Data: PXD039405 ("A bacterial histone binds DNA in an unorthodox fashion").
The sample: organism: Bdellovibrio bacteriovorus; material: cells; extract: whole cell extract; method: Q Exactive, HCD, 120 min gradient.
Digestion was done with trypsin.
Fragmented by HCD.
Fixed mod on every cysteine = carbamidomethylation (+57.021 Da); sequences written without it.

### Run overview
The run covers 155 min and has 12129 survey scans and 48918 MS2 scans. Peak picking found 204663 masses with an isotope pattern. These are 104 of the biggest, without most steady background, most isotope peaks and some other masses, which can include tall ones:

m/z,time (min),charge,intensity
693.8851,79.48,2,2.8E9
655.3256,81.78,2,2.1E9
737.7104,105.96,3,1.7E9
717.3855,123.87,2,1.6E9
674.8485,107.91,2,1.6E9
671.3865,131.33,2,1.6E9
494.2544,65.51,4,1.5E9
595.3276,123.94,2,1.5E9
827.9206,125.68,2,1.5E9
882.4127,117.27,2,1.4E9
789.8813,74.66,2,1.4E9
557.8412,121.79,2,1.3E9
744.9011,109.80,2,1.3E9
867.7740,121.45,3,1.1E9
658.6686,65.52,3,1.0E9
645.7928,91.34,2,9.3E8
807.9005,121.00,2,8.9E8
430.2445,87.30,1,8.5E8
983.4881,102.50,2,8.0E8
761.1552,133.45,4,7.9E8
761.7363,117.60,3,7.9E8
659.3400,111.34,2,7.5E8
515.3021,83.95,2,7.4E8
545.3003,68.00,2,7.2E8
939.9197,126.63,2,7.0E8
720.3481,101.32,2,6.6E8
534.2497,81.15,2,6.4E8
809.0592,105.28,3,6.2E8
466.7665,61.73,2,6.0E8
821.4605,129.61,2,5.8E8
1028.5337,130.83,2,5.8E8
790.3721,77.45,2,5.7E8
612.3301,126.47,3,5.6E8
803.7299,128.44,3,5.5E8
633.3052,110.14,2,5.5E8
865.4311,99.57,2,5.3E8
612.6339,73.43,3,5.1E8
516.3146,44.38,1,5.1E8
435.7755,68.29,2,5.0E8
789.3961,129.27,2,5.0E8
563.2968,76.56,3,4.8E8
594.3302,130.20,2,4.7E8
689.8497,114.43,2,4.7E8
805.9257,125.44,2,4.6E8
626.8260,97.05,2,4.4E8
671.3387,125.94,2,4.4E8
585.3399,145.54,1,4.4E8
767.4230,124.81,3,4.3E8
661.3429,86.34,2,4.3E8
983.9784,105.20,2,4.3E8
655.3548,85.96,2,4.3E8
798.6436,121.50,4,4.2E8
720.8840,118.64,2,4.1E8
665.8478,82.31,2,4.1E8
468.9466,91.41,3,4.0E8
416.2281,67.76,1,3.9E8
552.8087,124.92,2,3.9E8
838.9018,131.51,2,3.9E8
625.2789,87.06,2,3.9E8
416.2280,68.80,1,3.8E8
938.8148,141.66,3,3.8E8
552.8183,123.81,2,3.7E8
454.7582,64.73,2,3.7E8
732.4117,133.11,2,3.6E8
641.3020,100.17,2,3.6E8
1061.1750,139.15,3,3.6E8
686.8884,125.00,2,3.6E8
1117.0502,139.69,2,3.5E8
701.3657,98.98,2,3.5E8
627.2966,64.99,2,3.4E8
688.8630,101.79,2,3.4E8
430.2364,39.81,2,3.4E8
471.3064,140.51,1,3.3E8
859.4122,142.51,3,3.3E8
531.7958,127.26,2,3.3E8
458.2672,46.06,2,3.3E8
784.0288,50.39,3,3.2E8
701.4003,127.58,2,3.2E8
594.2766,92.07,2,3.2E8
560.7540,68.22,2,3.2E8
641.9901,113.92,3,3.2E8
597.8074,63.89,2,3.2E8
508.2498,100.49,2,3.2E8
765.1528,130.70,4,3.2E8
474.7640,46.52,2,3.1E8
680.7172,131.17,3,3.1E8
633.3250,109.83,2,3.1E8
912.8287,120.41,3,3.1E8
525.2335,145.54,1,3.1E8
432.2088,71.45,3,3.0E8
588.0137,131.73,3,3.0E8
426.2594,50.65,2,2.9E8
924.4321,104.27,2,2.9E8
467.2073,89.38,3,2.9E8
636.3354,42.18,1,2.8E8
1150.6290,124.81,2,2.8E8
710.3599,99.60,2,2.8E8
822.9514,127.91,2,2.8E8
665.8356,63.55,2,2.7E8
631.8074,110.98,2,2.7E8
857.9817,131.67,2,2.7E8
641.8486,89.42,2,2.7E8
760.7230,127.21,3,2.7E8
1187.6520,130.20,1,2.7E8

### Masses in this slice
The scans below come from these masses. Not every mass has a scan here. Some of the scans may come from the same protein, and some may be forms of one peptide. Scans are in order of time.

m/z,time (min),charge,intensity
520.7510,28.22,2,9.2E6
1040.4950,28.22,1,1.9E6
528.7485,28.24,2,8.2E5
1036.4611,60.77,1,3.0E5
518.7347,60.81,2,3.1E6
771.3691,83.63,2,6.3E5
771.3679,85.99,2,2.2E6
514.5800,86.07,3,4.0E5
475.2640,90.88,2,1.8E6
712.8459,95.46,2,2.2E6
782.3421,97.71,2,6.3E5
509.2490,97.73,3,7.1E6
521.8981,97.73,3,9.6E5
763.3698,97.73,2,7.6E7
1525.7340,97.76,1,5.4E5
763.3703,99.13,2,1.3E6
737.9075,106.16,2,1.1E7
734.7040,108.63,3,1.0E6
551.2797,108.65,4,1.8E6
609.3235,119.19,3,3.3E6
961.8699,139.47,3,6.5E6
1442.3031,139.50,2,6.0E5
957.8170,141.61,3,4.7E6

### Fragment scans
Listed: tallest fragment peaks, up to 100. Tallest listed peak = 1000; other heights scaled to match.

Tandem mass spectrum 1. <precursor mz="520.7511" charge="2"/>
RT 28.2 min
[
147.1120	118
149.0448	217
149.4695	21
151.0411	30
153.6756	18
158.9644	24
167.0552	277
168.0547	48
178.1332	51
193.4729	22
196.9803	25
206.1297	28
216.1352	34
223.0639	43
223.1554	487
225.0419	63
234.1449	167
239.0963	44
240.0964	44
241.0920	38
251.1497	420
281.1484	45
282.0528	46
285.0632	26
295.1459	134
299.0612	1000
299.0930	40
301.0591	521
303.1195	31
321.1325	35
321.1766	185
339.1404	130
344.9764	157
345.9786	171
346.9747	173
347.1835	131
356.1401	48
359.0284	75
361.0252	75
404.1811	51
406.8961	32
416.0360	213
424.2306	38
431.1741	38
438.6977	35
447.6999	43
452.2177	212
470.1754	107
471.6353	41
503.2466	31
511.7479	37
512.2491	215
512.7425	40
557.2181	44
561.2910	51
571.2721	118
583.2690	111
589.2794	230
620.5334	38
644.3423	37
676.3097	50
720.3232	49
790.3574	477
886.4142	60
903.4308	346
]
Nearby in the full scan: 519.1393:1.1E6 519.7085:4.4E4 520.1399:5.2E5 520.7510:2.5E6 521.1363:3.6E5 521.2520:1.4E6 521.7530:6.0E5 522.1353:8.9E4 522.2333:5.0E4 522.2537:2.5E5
Plausible peptides: {"HLNSHMSSK": "99%"}
Protein: Large ribosomal subunit protein bL35 (rpmI, Q6MMK4)
Peak labels: y1+ = 147.1120, y2-H2O+ = 216.1352, a2+ = 223.1554, y2+ = 234.1449, b2+ = 251.1497, b5++ = 295.1459, int. NSH-H2O = 321.1325, y3+ = 321.1766, int. NSH = 339.1404, b3-H2O+ = 347.1835, int. SHM = 356.1401, b7++ = 404.1811, a4+ = 424.2306, b8-H2O++ = 438.6977, b8++ = 447.6999, b4+ = 452.2177, p-H2O++ = 511.7479, a5+ = 561.2910, b5-H2O+ = 571.2721, b5+ = 589.2794, y6+ = 676.3097, b6+ = 720.3232, y7+ = 790.3574, y8-NH3+ = 886.4142, y8+ = 903.4308

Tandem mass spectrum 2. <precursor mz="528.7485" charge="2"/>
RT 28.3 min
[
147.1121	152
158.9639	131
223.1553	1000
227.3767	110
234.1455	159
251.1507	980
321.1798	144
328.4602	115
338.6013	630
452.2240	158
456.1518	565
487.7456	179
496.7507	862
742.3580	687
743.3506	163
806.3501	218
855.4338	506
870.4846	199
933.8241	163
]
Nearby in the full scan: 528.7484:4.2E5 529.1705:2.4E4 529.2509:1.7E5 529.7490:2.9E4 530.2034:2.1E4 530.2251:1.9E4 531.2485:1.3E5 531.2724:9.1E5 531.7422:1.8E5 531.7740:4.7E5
Against scan 1, the neutral mass is about 15.99 Da heavier. The peaks in common include that scan's b2+, b4+, y1+, y2+ and y3+. Moved by the same mass: that scan's y7+ to 806.3501.
Plausible peptides: {"HLNSHM(+15.99)SSK": "99%"}
Protein: Large ribosomal subunit protein bL35 (rpmI, Q6MMK4)
Peak labels: y1+ = 147.1121, a2+ = 223.1553, y2+ = 234.1455, b2+ = 251.1507, y3+ = 321.1798, b4+ = 452.2240, p-CH4SO++ = 496.7507, y7+ = 806.3501, y8-CH4SO+ = 855.4338

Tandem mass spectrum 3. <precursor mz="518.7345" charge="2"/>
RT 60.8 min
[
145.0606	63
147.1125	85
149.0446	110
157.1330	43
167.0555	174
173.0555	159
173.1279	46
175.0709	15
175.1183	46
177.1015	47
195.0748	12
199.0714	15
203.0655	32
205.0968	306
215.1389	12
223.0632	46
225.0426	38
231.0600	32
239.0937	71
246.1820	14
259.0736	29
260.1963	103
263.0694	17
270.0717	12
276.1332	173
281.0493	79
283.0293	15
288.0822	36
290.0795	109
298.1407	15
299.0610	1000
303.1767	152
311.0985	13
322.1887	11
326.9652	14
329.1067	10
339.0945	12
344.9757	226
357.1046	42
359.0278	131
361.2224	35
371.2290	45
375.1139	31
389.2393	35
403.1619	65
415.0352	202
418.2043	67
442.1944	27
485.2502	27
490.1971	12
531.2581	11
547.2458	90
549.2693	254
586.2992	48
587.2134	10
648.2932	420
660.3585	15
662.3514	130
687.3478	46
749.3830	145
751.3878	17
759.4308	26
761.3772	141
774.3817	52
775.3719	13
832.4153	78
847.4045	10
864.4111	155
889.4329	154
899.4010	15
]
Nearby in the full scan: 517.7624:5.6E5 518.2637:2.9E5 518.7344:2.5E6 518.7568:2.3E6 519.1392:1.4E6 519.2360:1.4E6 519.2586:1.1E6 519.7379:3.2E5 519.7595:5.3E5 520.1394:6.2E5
Plausible peptides: {"GDDSICELK": "99%"}
Protein: DUF4382 domain-containing protein (Bd2913, Q6MJ70)
Peak labels: a2+ = 145.0606, y1+ = 147.1125, b2+ = 173.0555, y2+ = 260.1963, b3-H2O+ = 270.0717, b3+ = 288.0822, b4-H2O+ = 357.1046, y3-H2O+ = 371.2290, b4+ = 375.1139, y3+ = 389.2393, int. ICE = 403.1619, int. SICE = 490.1971, y4-H2O+ = 531.2581, y4+ = 549.2693, y5+ = 662.3514, y6+ = 749.3830, y7+ = 864.4111
Likely co-fragmented peptide: FGAITEDGAR, charge 2, m/z 518.76; its peaks: y1+ = 175.1183, b2+ = 205.0968, b3+ = 276.1332, y3+ = 303.1767, y4+ = 418.2043, y5+ = 547.2458, y6+ = 648.2932, y7+ = 761.3772, y8+ = 832.4153, y9+ = 889.4329

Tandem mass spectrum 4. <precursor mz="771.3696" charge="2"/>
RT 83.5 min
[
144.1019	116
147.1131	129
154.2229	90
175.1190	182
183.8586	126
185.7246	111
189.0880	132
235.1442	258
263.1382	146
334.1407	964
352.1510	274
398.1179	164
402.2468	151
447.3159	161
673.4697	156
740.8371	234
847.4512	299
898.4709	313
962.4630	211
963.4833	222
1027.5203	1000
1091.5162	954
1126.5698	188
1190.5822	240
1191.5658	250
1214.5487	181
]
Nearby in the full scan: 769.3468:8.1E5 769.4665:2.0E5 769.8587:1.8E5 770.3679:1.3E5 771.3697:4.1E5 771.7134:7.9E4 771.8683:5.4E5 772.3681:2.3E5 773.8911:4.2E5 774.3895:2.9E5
Plausible peptides: {"TSYVEDANM(+15.99)LQVR": "99%"}
Protein: Large ribosomal subunit protein bL35 (rpmI, Q6MMK4)
Peak labels: y1+ = 175.1190, b2+ = 189.0880, int. YV-CO = 235.1442, int. YV = 263.1382, b3-H2O+ = 334.1407, b3+ = 352.1510, y3+ = 402.2468, y7+ = 847.4512, y8-CH4SO+ = 898.4709, y8+ = 962.4630, y9-CH4SO+ = 1027.5203, y9+ = 1091.5162, y10+ = 1190.5822

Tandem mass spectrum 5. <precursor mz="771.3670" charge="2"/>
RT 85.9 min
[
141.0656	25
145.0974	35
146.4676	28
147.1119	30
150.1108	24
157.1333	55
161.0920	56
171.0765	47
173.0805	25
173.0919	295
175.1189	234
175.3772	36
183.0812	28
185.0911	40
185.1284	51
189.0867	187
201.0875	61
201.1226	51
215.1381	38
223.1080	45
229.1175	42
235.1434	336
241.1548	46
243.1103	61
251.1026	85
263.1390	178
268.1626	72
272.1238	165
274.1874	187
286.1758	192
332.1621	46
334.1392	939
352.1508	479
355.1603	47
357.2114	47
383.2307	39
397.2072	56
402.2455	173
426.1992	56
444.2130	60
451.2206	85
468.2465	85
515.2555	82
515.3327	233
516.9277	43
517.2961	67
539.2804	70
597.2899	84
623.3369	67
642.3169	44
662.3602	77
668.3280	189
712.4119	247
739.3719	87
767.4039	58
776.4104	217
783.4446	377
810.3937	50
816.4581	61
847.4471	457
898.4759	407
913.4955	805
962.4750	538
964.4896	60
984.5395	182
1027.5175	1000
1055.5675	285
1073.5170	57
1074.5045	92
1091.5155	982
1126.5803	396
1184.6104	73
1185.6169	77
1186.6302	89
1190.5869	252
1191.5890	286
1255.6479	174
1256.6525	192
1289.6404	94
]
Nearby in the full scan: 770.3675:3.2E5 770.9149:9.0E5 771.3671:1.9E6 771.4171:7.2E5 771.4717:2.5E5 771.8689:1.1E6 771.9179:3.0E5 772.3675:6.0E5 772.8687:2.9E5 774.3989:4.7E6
The same precursor as scan 4, but 2 min later. Shared peaks include that scan's b2+, b3+, y1+, y3+, y7+, y8+, y9+ and y10+.
Plausible peptides: {"TSYVEDANM(+15.99)LQVR": "99%"}
Protein: Large ribosomal subunit protein bL35 (rpmI, Q6MMK4)
Peak labels: a2+ = 161.0920, b2-H2O+ = 171.0765, y1+ = 175.1189, b2+ = 189.0867, int. VE-CO = 201.1226, int. SY-CO = 223.1080, int. VE = 229.1175, int. YV-CO = 235.1434, int. SY = 251.1026, int. YV = 263.1390, y2+ = 274.1874, b3-H2O+ = 334.1392, b3+ = 352.1508, y3+ = 402.2455, b4+ = 451.2206, y4+ = 515.3327, y5+ = 662.3602, y11-H2O++ = 668.3280, y6-CH4SO+ = 712.4119, p-CH4SO++ = 739.3719, y6+ = 776.4104, y7-CH4SO+ = 783.4446, y7+ = 847.4471, y8-CH4SO+ = 898.4759, y8+ = 962.4750, y9-CH4SO+ = 1027.5175, y9-H2O+ = 1073.5170, y9+ = 1091.5155, y10-CH4SO+ = 1126.5803, y10+ = 1190.5869, y10+ 13C = 1191.5890
Likely co-fragmented peptide: TAIAEAAPVAEAEAVK, charge 2, m/z 770.91; its peaks: y1+ = 147.1119, b2+ = 173.0919, b3+ = 286.1758, b4+ = 357.2114, y5+ = 517.2961, y9+ = 913.4955, y10+ = 984.5395, y11+ = 1055.5675, y12+ = 1184.6104, y13+ = 1255.6479

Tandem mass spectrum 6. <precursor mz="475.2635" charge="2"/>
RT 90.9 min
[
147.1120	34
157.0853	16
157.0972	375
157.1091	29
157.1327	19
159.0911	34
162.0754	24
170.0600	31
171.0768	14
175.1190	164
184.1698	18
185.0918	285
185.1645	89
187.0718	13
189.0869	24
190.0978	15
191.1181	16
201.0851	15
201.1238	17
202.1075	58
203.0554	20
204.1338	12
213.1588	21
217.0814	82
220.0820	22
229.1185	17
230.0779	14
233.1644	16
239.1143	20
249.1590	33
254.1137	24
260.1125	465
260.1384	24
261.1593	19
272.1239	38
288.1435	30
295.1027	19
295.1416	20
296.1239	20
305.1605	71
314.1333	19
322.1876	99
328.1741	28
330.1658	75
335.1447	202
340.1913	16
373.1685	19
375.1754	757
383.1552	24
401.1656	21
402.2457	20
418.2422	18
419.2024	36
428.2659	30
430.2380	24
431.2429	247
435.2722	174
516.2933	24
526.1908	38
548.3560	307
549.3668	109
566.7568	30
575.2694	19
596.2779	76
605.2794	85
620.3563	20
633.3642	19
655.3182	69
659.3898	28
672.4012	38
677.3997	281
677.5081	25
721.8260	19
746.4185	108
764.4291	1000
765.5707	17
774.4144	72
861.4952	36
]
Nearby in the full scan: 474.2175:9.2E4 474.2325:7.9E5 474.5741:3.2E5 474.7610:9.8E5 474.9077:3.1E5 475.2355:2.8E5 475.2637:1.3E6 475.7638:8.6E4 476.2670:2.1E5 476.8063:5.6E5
Plausible peptides: unassigned

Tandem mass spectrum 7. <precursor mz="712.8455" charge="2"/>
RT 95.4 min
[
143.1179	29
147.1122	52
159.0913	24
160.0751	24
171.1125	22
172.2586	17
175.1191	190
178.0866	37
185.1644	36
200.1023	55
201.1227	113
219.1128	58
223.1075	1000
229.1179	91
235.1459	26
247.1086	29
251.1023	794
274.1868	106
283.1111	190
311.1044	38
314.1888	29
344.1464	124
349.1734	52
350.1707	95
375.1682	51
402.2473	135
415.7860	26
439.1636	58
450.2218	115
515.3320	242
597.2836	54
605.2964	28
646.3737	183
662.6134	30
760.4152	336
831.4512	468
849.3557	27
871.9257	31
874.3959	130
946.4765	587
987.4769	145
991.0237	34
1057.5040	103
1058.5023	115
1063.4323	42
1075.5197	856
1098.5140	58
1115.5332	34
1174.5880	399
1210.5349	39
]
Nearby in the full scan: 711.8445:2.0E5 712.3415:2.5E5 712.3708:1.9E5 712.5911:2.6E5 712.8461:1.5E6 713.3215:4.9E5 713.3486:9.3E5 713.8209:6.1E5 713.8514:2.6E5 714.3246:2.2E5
Against scan 5, this peptide measures about 117.04 Da lighter. Shared peaks include scan 5's y1+, y2+, y3+ and y4+.
Plausible peptides: {"SYVEDANMLQVR": "99%"}
Protein: Large ribosomal subunit protein bL35 (rpmI, Q6MMK4)
Peak labels: y1+ = 175.1191, int. VE-CO = 201.1227, a2+ = 223.1075, int. VE = 229.1179, b2+ = 251.1023, y2+ = 274.1868, int. VED = 344.1464, b3+ = 350.1707, y3+ = 402.2473, y4+ = 515.3320, y5+ = 646.3737, y6+ = 760.4152, y7+ = 831.4512, y8+ = 946.4765, y9-H2O+ = 1057.5040, y9-NH3+ = 1058.5023, y9+ = 1075.5197, y10+ = 1174.5880

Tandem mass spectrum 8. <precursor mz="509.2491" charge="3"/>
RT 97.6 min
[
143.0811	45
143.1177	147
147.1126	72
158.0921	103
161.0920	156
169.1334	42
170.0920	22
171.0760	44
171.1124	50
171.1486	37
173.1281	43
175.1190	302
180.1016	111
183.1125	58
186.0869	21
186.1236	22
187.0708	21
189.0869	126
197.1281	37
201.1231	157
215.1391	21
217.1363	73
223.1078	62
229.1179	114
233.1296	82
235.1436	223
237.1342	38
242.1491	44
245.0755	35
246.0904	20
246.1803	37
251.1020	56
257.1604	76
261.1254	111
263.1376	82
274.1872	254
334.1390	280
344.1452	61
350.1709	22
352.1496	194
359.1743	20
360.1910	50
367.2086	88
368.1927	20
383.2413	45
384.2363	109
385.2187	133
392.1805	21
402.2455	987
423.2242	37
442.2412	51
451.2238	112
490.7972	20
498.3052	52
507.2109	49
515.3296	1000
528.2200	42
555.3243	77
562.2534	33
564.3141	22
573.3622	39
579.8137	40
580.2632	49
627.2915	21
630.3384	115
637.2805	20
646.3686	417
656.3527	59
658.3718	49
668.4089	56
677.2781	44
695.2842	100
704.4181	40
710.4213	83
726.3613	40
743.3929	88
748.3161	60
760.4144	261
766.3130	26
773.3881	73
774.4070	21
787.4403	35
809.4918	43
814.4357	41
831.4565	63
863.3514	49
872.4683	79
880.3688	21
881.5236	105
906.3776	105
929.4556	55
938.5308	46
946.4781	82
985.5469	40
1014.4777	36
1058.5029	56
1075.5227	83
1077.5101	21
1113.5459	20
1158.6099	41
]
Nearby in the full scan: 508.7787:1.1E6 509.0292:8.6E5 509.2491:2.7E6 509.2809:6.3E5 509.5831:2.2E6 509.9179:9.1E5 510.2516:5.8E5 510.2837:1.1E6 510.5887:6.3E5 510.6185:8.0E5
Relative to scan 5, this peptide measures about 15.99 Da lighter. The peaks in common include that scan's b2+, b3+, b4+, y1+, y2+, y3+ and y4+. Moved by the same mass: that scan's y5+ to 646.3686, y6+ to 760.4144, y7+ to 831.4565, y8+ to 946.4781, y9+ to 1075.5227.
Plausible peptides: {"TSYVEDANMLQVR": "99%"}
Protein: Large ribosomal subunit protein bL35 (rpmI, Q6MMK4)
Peak labels: y1-NH3+ = 158.0921, a2+ = 161.0920, b2-H2O+ = 171.0760, y1+ = 175.1190, int. AN = 186.0869, int. DA = 187.0708, b2+ = 189.0869, int. VE-CO = 201.1231, int. SY-CO = 223.1078, int. VE = 229.1179, int. YV-CO = 235.1436, int. LQ = 242.1491, int. ED = 245.0755, int. NM = 246.0904, int. SY = 251.1020, y2-NH3+ = 257.1604, int. YV = 263.1376, y2+ = 274.1872, b3-H2O+ = 334.1390, int. VED = 344.1452, int. SYV = 350.1709, b3+ = 352.1496, int. NML = 359.1743, y3-H2O+ = 384.2363, y3-NH3+ = 385.2187, int. YVE = 392.1805, y3+ = 402.2455, a4+ = 423.2242, b4+ = 451.2238, y4-NH3+ = 498.3052, int. YVED = 507.2109, y4+ = 515.3296, b5-H2O+ = 562.2534, b5+ = 580.2632, y5+ = 646.3686, b6-H2O+ = 677.2781, b6+ = 695.2842, y6-NH3+ = 743.3929, b7-H2O+ = 748.3161, y6+ = 760.4144, y7+ = 831.4565, b8-NH3+ = 863.3514, b8+ = 880.3688, y8-NH3+ = 929.4556, y8+ = 946.4781, y9-NH3+ = 1058.5029, y9+ = 1075.5227

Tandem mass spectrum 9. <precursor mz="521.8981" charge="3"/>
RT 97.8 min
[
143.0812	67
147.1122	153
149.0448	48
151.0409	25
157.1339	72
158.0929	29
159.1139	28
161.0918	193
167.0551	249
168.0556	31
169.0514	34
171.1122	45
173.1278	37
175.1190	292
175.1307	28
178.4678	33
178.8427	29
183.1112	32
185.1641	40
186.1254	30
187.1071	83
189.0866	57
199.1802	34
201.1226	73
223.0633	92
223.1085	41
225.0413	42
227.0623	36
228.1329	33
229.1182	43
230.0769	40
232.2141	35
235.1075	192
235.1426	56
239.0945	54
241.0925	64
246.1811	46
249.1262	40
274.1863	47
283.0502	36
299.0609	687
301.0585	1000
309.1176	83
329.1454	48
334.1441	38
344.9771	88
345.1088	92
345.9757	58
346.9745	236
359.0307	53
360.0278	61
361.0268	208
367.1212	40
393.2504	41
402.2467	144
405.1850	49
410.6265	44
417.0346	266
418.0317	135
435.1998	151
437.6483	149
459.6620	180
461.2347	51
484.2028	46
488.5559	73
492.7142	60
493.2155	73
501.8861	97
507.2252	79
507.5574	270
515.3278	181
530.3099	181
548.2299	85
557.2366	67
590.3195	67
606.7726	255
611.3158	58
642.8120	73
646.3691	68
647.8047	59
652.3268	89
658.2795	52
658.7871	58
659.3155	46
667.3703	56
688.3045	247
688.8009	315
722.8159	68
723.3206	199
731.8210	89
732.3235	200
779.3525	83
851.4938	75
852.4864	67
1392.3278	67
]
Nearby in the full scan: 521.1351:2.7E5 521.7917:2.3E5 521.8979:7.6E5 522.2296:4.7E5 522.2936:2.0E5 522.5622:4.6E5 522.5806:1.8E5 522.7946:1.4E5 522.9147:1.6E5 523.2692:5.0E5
Against scan 8, the neutral mass is about 37.95 Da heavier. The peaks in common include that scan's b2+, y1+, y2+, y3+, y4+ and y5+.
Plausible peptides: {"TSYVEDANMLQVR plus a calcium ion in place of two protons (+37.947 Da), site not determined": "90%"}
Protein: Large ribosomal subunit protein bL35 (rpmI, Q6MMK4)
Peak labels: y1-NH3+ = 158.0929, a2+ = 161.0918, y1+ = 175.1190, b2+ = 189.0866, y2+ = 274.1863, b3-H2O+ = 334.1441, y3+ = 402.2467, y8-NH3++ = 484.2028, y8++ = 492.7142, y8++ 13C = 493.2155, y4+ = 515.3278, y9-H2O++ = 548.2299, y9++ = 557.2366, y10++ = 606.7726, y5+ = 646.3691, y11++ = 688.3045, y11++ 13C = 688.8009, y12-H2O++ = 722.8159, y12++ = 731.8210

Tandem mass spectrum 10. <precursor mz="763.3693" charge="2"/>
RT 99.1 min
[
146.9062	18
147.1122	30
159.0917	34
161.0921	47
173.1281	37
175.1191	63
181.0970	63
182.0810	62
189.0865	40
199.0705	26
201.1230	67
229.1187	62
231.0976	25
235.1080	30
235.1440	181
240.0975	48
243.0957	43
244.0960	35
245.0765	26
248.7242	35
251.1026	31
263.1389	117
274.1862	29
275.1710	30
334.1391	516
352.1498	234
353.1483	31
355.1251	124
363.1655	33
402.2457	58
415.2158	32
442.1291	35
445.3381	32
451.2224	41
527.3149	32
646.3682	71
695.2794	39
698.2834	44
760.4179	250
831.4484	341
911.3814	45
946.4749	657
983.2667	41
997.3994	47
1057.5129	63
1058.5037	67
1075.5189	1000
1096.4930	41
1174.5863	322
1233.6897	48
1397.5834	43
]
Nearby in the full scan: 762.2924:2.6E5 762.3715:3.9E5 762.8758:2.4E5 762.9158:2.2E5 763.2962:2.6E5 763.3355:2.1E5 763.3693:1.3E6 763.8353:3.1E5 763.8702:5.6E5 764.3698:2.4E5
The same neutral mass as scan 8, at another charge, but 2 min later. The peaks in common include scan 8's y1+, y2+, y3+, y5+, y6+, y7+, y8+ and y9+.
Plausible peptides: {"TSYVEDANMLQVR": "99%"}
Protein: Large ribosomal subunit protein bL35 (rpmI, Q6MMK4)
Peak labels: a2+ = 161.0921, y1+ = 175.1191, b2+ = 189.0865, int. VE-CO = 201.1230, int. VE = 229.1187, int. YV-CO = 235.1440, int. ED = 245.0765, int. SY = 251.1026, int. YV = 263.1389, y2+ = 274.1862, b3-H2O+ = 334.1391, b3+ = 352.1498, y3+ = 402.2457, b4+ = 451.2224, y5+ = 646.3682, y6+ = 760.4179, y7+ = 831.4484, y8+ = 946.4749, y9-H2O+ = 1057.5129, y9+ = 1075.5189, y10+ = 1174.5863

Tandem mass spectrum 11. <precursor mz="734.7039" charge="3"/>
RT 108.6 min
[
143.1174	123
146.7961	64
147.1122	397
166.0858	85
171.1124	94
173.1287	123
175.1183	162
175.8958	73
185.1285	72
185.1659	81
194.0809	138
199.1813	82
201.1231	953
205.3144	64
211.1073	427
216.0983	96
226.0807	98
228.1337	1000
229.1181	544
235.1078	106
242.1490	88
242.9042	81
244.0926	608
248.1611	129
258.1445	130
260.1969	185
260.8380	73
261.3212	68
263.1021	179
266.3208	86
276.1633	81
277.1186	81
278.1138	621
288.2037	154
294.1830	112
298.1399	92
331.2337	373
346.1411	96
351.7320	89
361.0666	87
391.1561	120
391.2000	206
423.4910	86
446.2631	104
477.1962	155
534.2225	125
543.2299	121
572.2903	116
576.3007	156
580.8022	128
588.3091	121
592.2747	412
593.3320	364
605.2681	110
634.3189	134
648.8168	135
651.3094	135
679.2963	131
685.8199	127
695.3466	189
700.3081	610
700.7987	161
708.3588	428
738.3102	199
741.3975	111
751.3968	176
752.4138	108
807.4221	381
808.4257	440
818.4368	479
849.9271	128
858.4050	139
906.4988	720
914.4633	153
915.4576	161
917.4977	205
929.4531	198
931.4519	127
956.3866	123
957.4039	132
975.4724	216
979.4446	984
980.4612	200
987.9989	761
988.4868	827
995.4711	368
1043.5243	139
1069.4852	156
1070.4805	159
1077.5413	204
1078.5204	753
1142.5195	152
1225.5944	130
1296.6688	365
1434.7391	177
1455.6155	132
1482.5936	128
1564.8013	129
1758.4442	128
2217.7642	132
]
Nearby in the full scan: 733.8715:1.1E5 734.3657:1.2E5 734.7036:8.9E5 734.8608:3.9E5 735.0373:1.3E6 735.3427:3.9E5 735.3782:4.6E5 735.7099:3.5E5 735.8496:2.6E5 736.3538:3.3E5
Plausible peptides: {"VQFEAGHHYNIVVDFDALK": "99%"}
Protein: DUF4382 domain-containing protein (Bd2913, Q6MJ70)
Peak labels: y1+ = 147.1122, b2-NH3+ = 211.1073, b2+ = 228.1337, y2+ = 260.1969, y3+ = 331.2337, int. YNI = 391.2000, y4+ = 446.2631, int. VDFD = 477.1962, y5-NH3+ = 576.3007, b10++ = 592.2747, y5+ = 593.3320, b11++ = 648.8168, y6+ = 708.3588, y7+ = 807.4221, y15++ = 849.9271, y8+ = 906.4988, y16++ = 914.4633, y17++ = 987.9989, y18-NH3++ = 1043.5243, b9+ = 1069.4852, b9+ 13C = 1070.4805, y11+ = 1296.6688

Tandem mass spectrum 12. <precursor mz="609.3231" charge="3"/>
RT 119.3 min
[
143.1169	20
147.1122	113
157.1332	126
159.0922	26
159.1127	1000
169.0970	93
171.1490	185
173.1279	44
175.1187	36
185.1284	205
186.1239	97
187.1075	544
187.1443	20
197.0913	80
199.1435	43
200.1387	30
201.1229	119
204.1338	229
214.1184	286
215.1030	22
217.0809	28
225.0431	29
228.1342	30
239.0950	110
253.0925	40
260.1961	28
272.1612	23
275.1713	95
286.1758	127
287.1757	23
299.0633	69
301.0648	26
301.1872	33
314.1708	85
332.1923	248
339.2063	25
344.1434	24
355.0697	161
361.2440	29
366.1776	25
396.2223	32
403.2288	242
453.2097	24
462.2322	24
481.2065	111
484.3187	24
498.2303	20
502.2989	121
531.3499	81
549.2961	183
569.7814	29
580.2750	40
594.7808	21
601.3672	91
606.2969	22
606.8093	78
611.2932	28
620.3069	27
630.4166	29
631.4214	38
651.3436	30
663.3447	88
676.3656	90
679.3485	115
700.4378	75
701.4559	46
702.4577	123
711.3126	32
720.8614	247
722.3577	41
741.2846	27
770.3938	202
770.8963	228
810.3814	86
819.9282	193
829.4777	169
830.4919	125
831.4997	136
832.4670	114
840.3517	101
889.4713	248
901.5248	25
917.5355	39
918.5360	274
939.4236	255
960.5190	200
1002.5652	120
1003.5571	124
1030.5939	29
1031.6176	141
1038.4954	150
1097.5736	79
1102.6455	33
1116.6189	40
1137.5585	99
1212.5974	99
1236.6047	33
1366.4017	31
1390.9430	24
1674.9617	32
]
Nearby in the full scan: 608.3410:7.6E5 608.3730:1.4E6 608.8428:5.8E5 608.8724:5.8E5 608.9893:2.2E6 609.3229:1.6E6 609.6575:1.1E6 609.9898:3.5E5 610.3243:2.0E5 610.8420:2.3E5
Plausible peptides: {"SVVVDIDHMEVVVAGAGK as its M+1 isotope": "99%"}
Protein: DUF4382 domain-containing protein (Bd2913, Q6MJ70)
Peak labels: y1+ = 147.1122, a2+ = 159.1127, b2-H2O+ = 169.0970, int. VV-CO = 171.1490, y2-H2O+ = 186.1239, b2+ = 187.1075, int. VV = 199.1435, y2+ = 204.1338, int. VD = 215.1030, int. VAG = 228.1342, int. DH = 253.0925, y3+ = 275.1713, b3+ = 286.1758, y7++ = 301.1872, int. VVD = 314.1708, y4+ = 332.1923, int. DID = 344.1434, int. IDH = 366.1776, y5+ = 403.2288, int. DIDH = 481.2065, y6+ = 502.2989, y11++ = 549.2961, y7+ = 601.3672, y12++ = 606.8093, y13++ = 663.3447, y8+ = 700.4378, y14++ = 720.8614, y15++ = 770.3938, y15++ 13C = 770.8963, y16++ = 819.9282, y9+ = 829.4777, y10+ = 960.5190, y11+ = 1097.5736, y12+ = 1212.5974

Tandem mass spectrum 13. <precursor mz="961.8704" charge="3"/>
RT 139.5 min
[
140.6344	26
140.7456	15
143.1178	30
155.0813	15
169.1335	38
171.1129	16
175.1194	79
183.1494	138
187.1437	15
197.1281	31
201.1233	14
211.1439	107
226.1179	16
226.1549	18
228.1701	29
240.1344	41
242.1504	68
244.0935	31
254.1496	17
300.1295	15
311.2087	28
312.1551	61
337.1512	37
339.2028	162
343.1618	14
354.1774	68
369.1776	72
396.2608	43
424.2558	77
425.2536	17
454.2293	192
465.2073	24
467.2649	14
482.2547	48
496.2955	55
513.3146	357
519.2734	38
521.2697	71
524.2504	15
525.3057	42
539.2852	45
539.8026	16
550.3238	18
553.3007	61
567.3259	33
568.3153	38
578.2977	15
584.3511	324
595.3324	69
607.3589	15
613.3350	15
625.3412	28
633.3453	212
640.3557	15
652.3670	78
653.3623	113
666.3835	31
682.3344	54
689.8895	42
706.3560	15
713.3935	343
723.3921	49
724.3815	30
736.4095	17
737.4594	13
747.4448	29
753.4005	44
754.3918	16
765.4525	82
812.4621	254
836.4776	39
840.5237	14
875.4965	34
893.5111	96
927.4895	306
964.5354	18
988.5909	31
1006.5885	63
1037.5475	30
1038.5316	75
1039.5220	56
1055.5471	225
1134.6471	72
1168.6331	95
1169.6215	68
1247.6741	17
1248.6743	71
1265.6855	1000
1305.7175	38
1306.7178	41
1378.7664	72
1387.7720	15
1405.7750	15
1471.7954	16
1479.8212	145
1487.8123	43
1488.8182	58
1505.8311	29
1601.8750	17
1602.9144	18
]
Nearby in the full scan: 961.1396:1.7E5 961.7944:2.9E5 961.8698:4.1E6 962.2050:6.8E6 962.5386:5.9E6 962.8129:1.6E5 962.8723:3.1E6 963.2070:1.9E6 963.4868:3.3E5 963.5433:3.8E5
Plausible peptides: {"GLGPVDLLQLQNGVTLPLQDVEAPAGIR": "99%"}
Protein: DUF4382 domain-containing protein (Bd2913, Q6MJ70)
Peak labels: a2+ = 143.1178, int. GP = 155.0813, int. PV-CO = 169.1335, b2+ = 171.1129, y1+ = 175.1194, int. LP-CO = 183.1494, int. PV = 197.1281, int. VT = 201.1233, int. LP = 211.1439, int. PAG = 226.1179, int. APA = 240.1344, int. LQ = 242.1504, int. QD = 244.0935, int. GPV = 254.1496, int. QNG = 300.1295, int. PVD = 312.1551, int. PLQ = 339.2028, int. QDV = 343.1618, int. GPVD = 369.1776, a5+ = 396.2608, b5+ = 424.2558, int. PLQD = 454.2293, y5+ = 513.3146, y10-H2O++ = 519.2734, b6-H2O+ = 521.2697, b6+ = 539.2852, int. PLQDV = 553.3007, y6-NH3+ = 567.3259, y6+ = 584.3511, y12++ = 633.3453, b7+ = 652.3670, int. PVDLLQ = 666.3835, y13++ = 689.8895, y7+ = 713.3935, a8+ = 737.4594, b8-H2O+ = 747.4448, b8+ = 765.4525, y8+ = 812.4621, b9-H2O+ = 875.4965, b9+ = 893.5111, y9+ = 927.4895, b10-H2O+ = 988.5909, b10+ = 1006.5885, y10-H2O+ = 1037.5475, y10-NH3+ = 1038.5316, y10+ = 1055.5471, b11+ = 1134.6471, y11+ = 1168.6331, y12-H2O+ = 1247.6741, y12+ = 1265.6855, b13+ = 1305.7175, b13+ 13C = 1306.7178, y13+ = 1378.7664, y14+ = 1479.8212, b15-H2O+ = 1487.8123, b15-NH3+ = 1488.8182, b15+ = 1505.8311

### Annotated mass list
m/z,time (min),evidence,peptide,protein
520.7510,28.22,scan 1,HLNSHMSSK,rpmI
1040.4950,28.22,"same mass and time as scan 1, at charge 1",HLNSHMSSK,rpmI
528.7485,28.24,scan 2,HLNSHM(+15.99)SSK,rpmI
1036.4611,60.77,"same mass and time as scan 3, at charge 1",GDDSICELK,DUF4382 domain-containing protein (Q6MJ70)
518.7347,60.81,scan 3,GDDSICELK,DUF4382 domain-containing protein (Q6MJ70)
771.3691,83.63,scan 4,TSYVEDANM(+15.99)LQVR,rpmI
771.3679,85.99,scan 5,TSYVEDANM(+15.99)LQVR,rpmI
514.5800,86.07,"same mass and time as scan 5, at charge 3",TSYVEDANM(+15.99)LQVR,rpmI
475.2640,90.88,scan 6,unlabelled,-
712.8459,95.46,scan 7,SYVEDANMLQVR,rpmI
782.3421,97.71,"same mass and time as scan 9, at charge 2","TSYVEDANMLQVR plus a calcium ion in place of two protons (+37.947 Da), site not determined",rpmI
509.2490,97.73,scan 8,TSYVEDANMLQVR,rpmI
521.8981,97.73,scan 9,"TSYVEDANMLQVR and a calcium ion in place of two protons (+37.947 Da), position not fixed by the fragments",rpmI
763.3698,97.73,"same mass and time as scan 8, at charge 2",TSYVEDANMLQVR,rpmI
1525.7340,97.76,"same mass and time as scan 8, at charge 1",TSYVEDANMLQVR,rpmI
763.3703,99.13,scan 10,TSYVEDANMLQVR,rpmI
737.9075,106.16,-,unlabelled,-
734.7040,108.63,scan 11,VQFEAGHHYNIVVDFDALK,DUF4382 domain-containing protein (Q6MJ70)
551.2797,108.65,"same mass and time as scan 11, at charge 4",VQFEAGHHYNIVVDFDALK,DUF4382 domain-containing protein (Q6MJ70)
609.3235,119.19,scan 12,SVVVDIDHMEVVVAGAGK as its M+1 isotope,DUF4382 domain-containing protein (Q6MJ70)
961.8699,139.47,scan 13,GLGPVDLLQLQNGVTLPLQDVEAPAGIR,DUF4382 domain-containing protein (Q6MJ70)
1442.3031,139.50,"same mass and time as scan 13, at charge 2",GLGPVDLLQLQNGVTLPLQDVEAPAGIR,DUF4382 domain-containing protein (Q6MJ70)
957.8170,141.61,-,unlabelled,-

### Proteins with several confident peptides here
- Scans 1, 2, 4, 5, 7, 8, 9 and 10: 3 peptides of Large ribosomal subunit protein bL35 (rpmI, Q6MMK4). These scans cover residues 30-38 and 46-58 of its 63 residues.
- Scans 3, 11, 12 and 13: 4 peptides of DUF4382 domain-containing protein (Bd2913, Q6MJ70). These scans cover residues 76-93, 102-129, 147-155 and 172-190 of its 327 residues.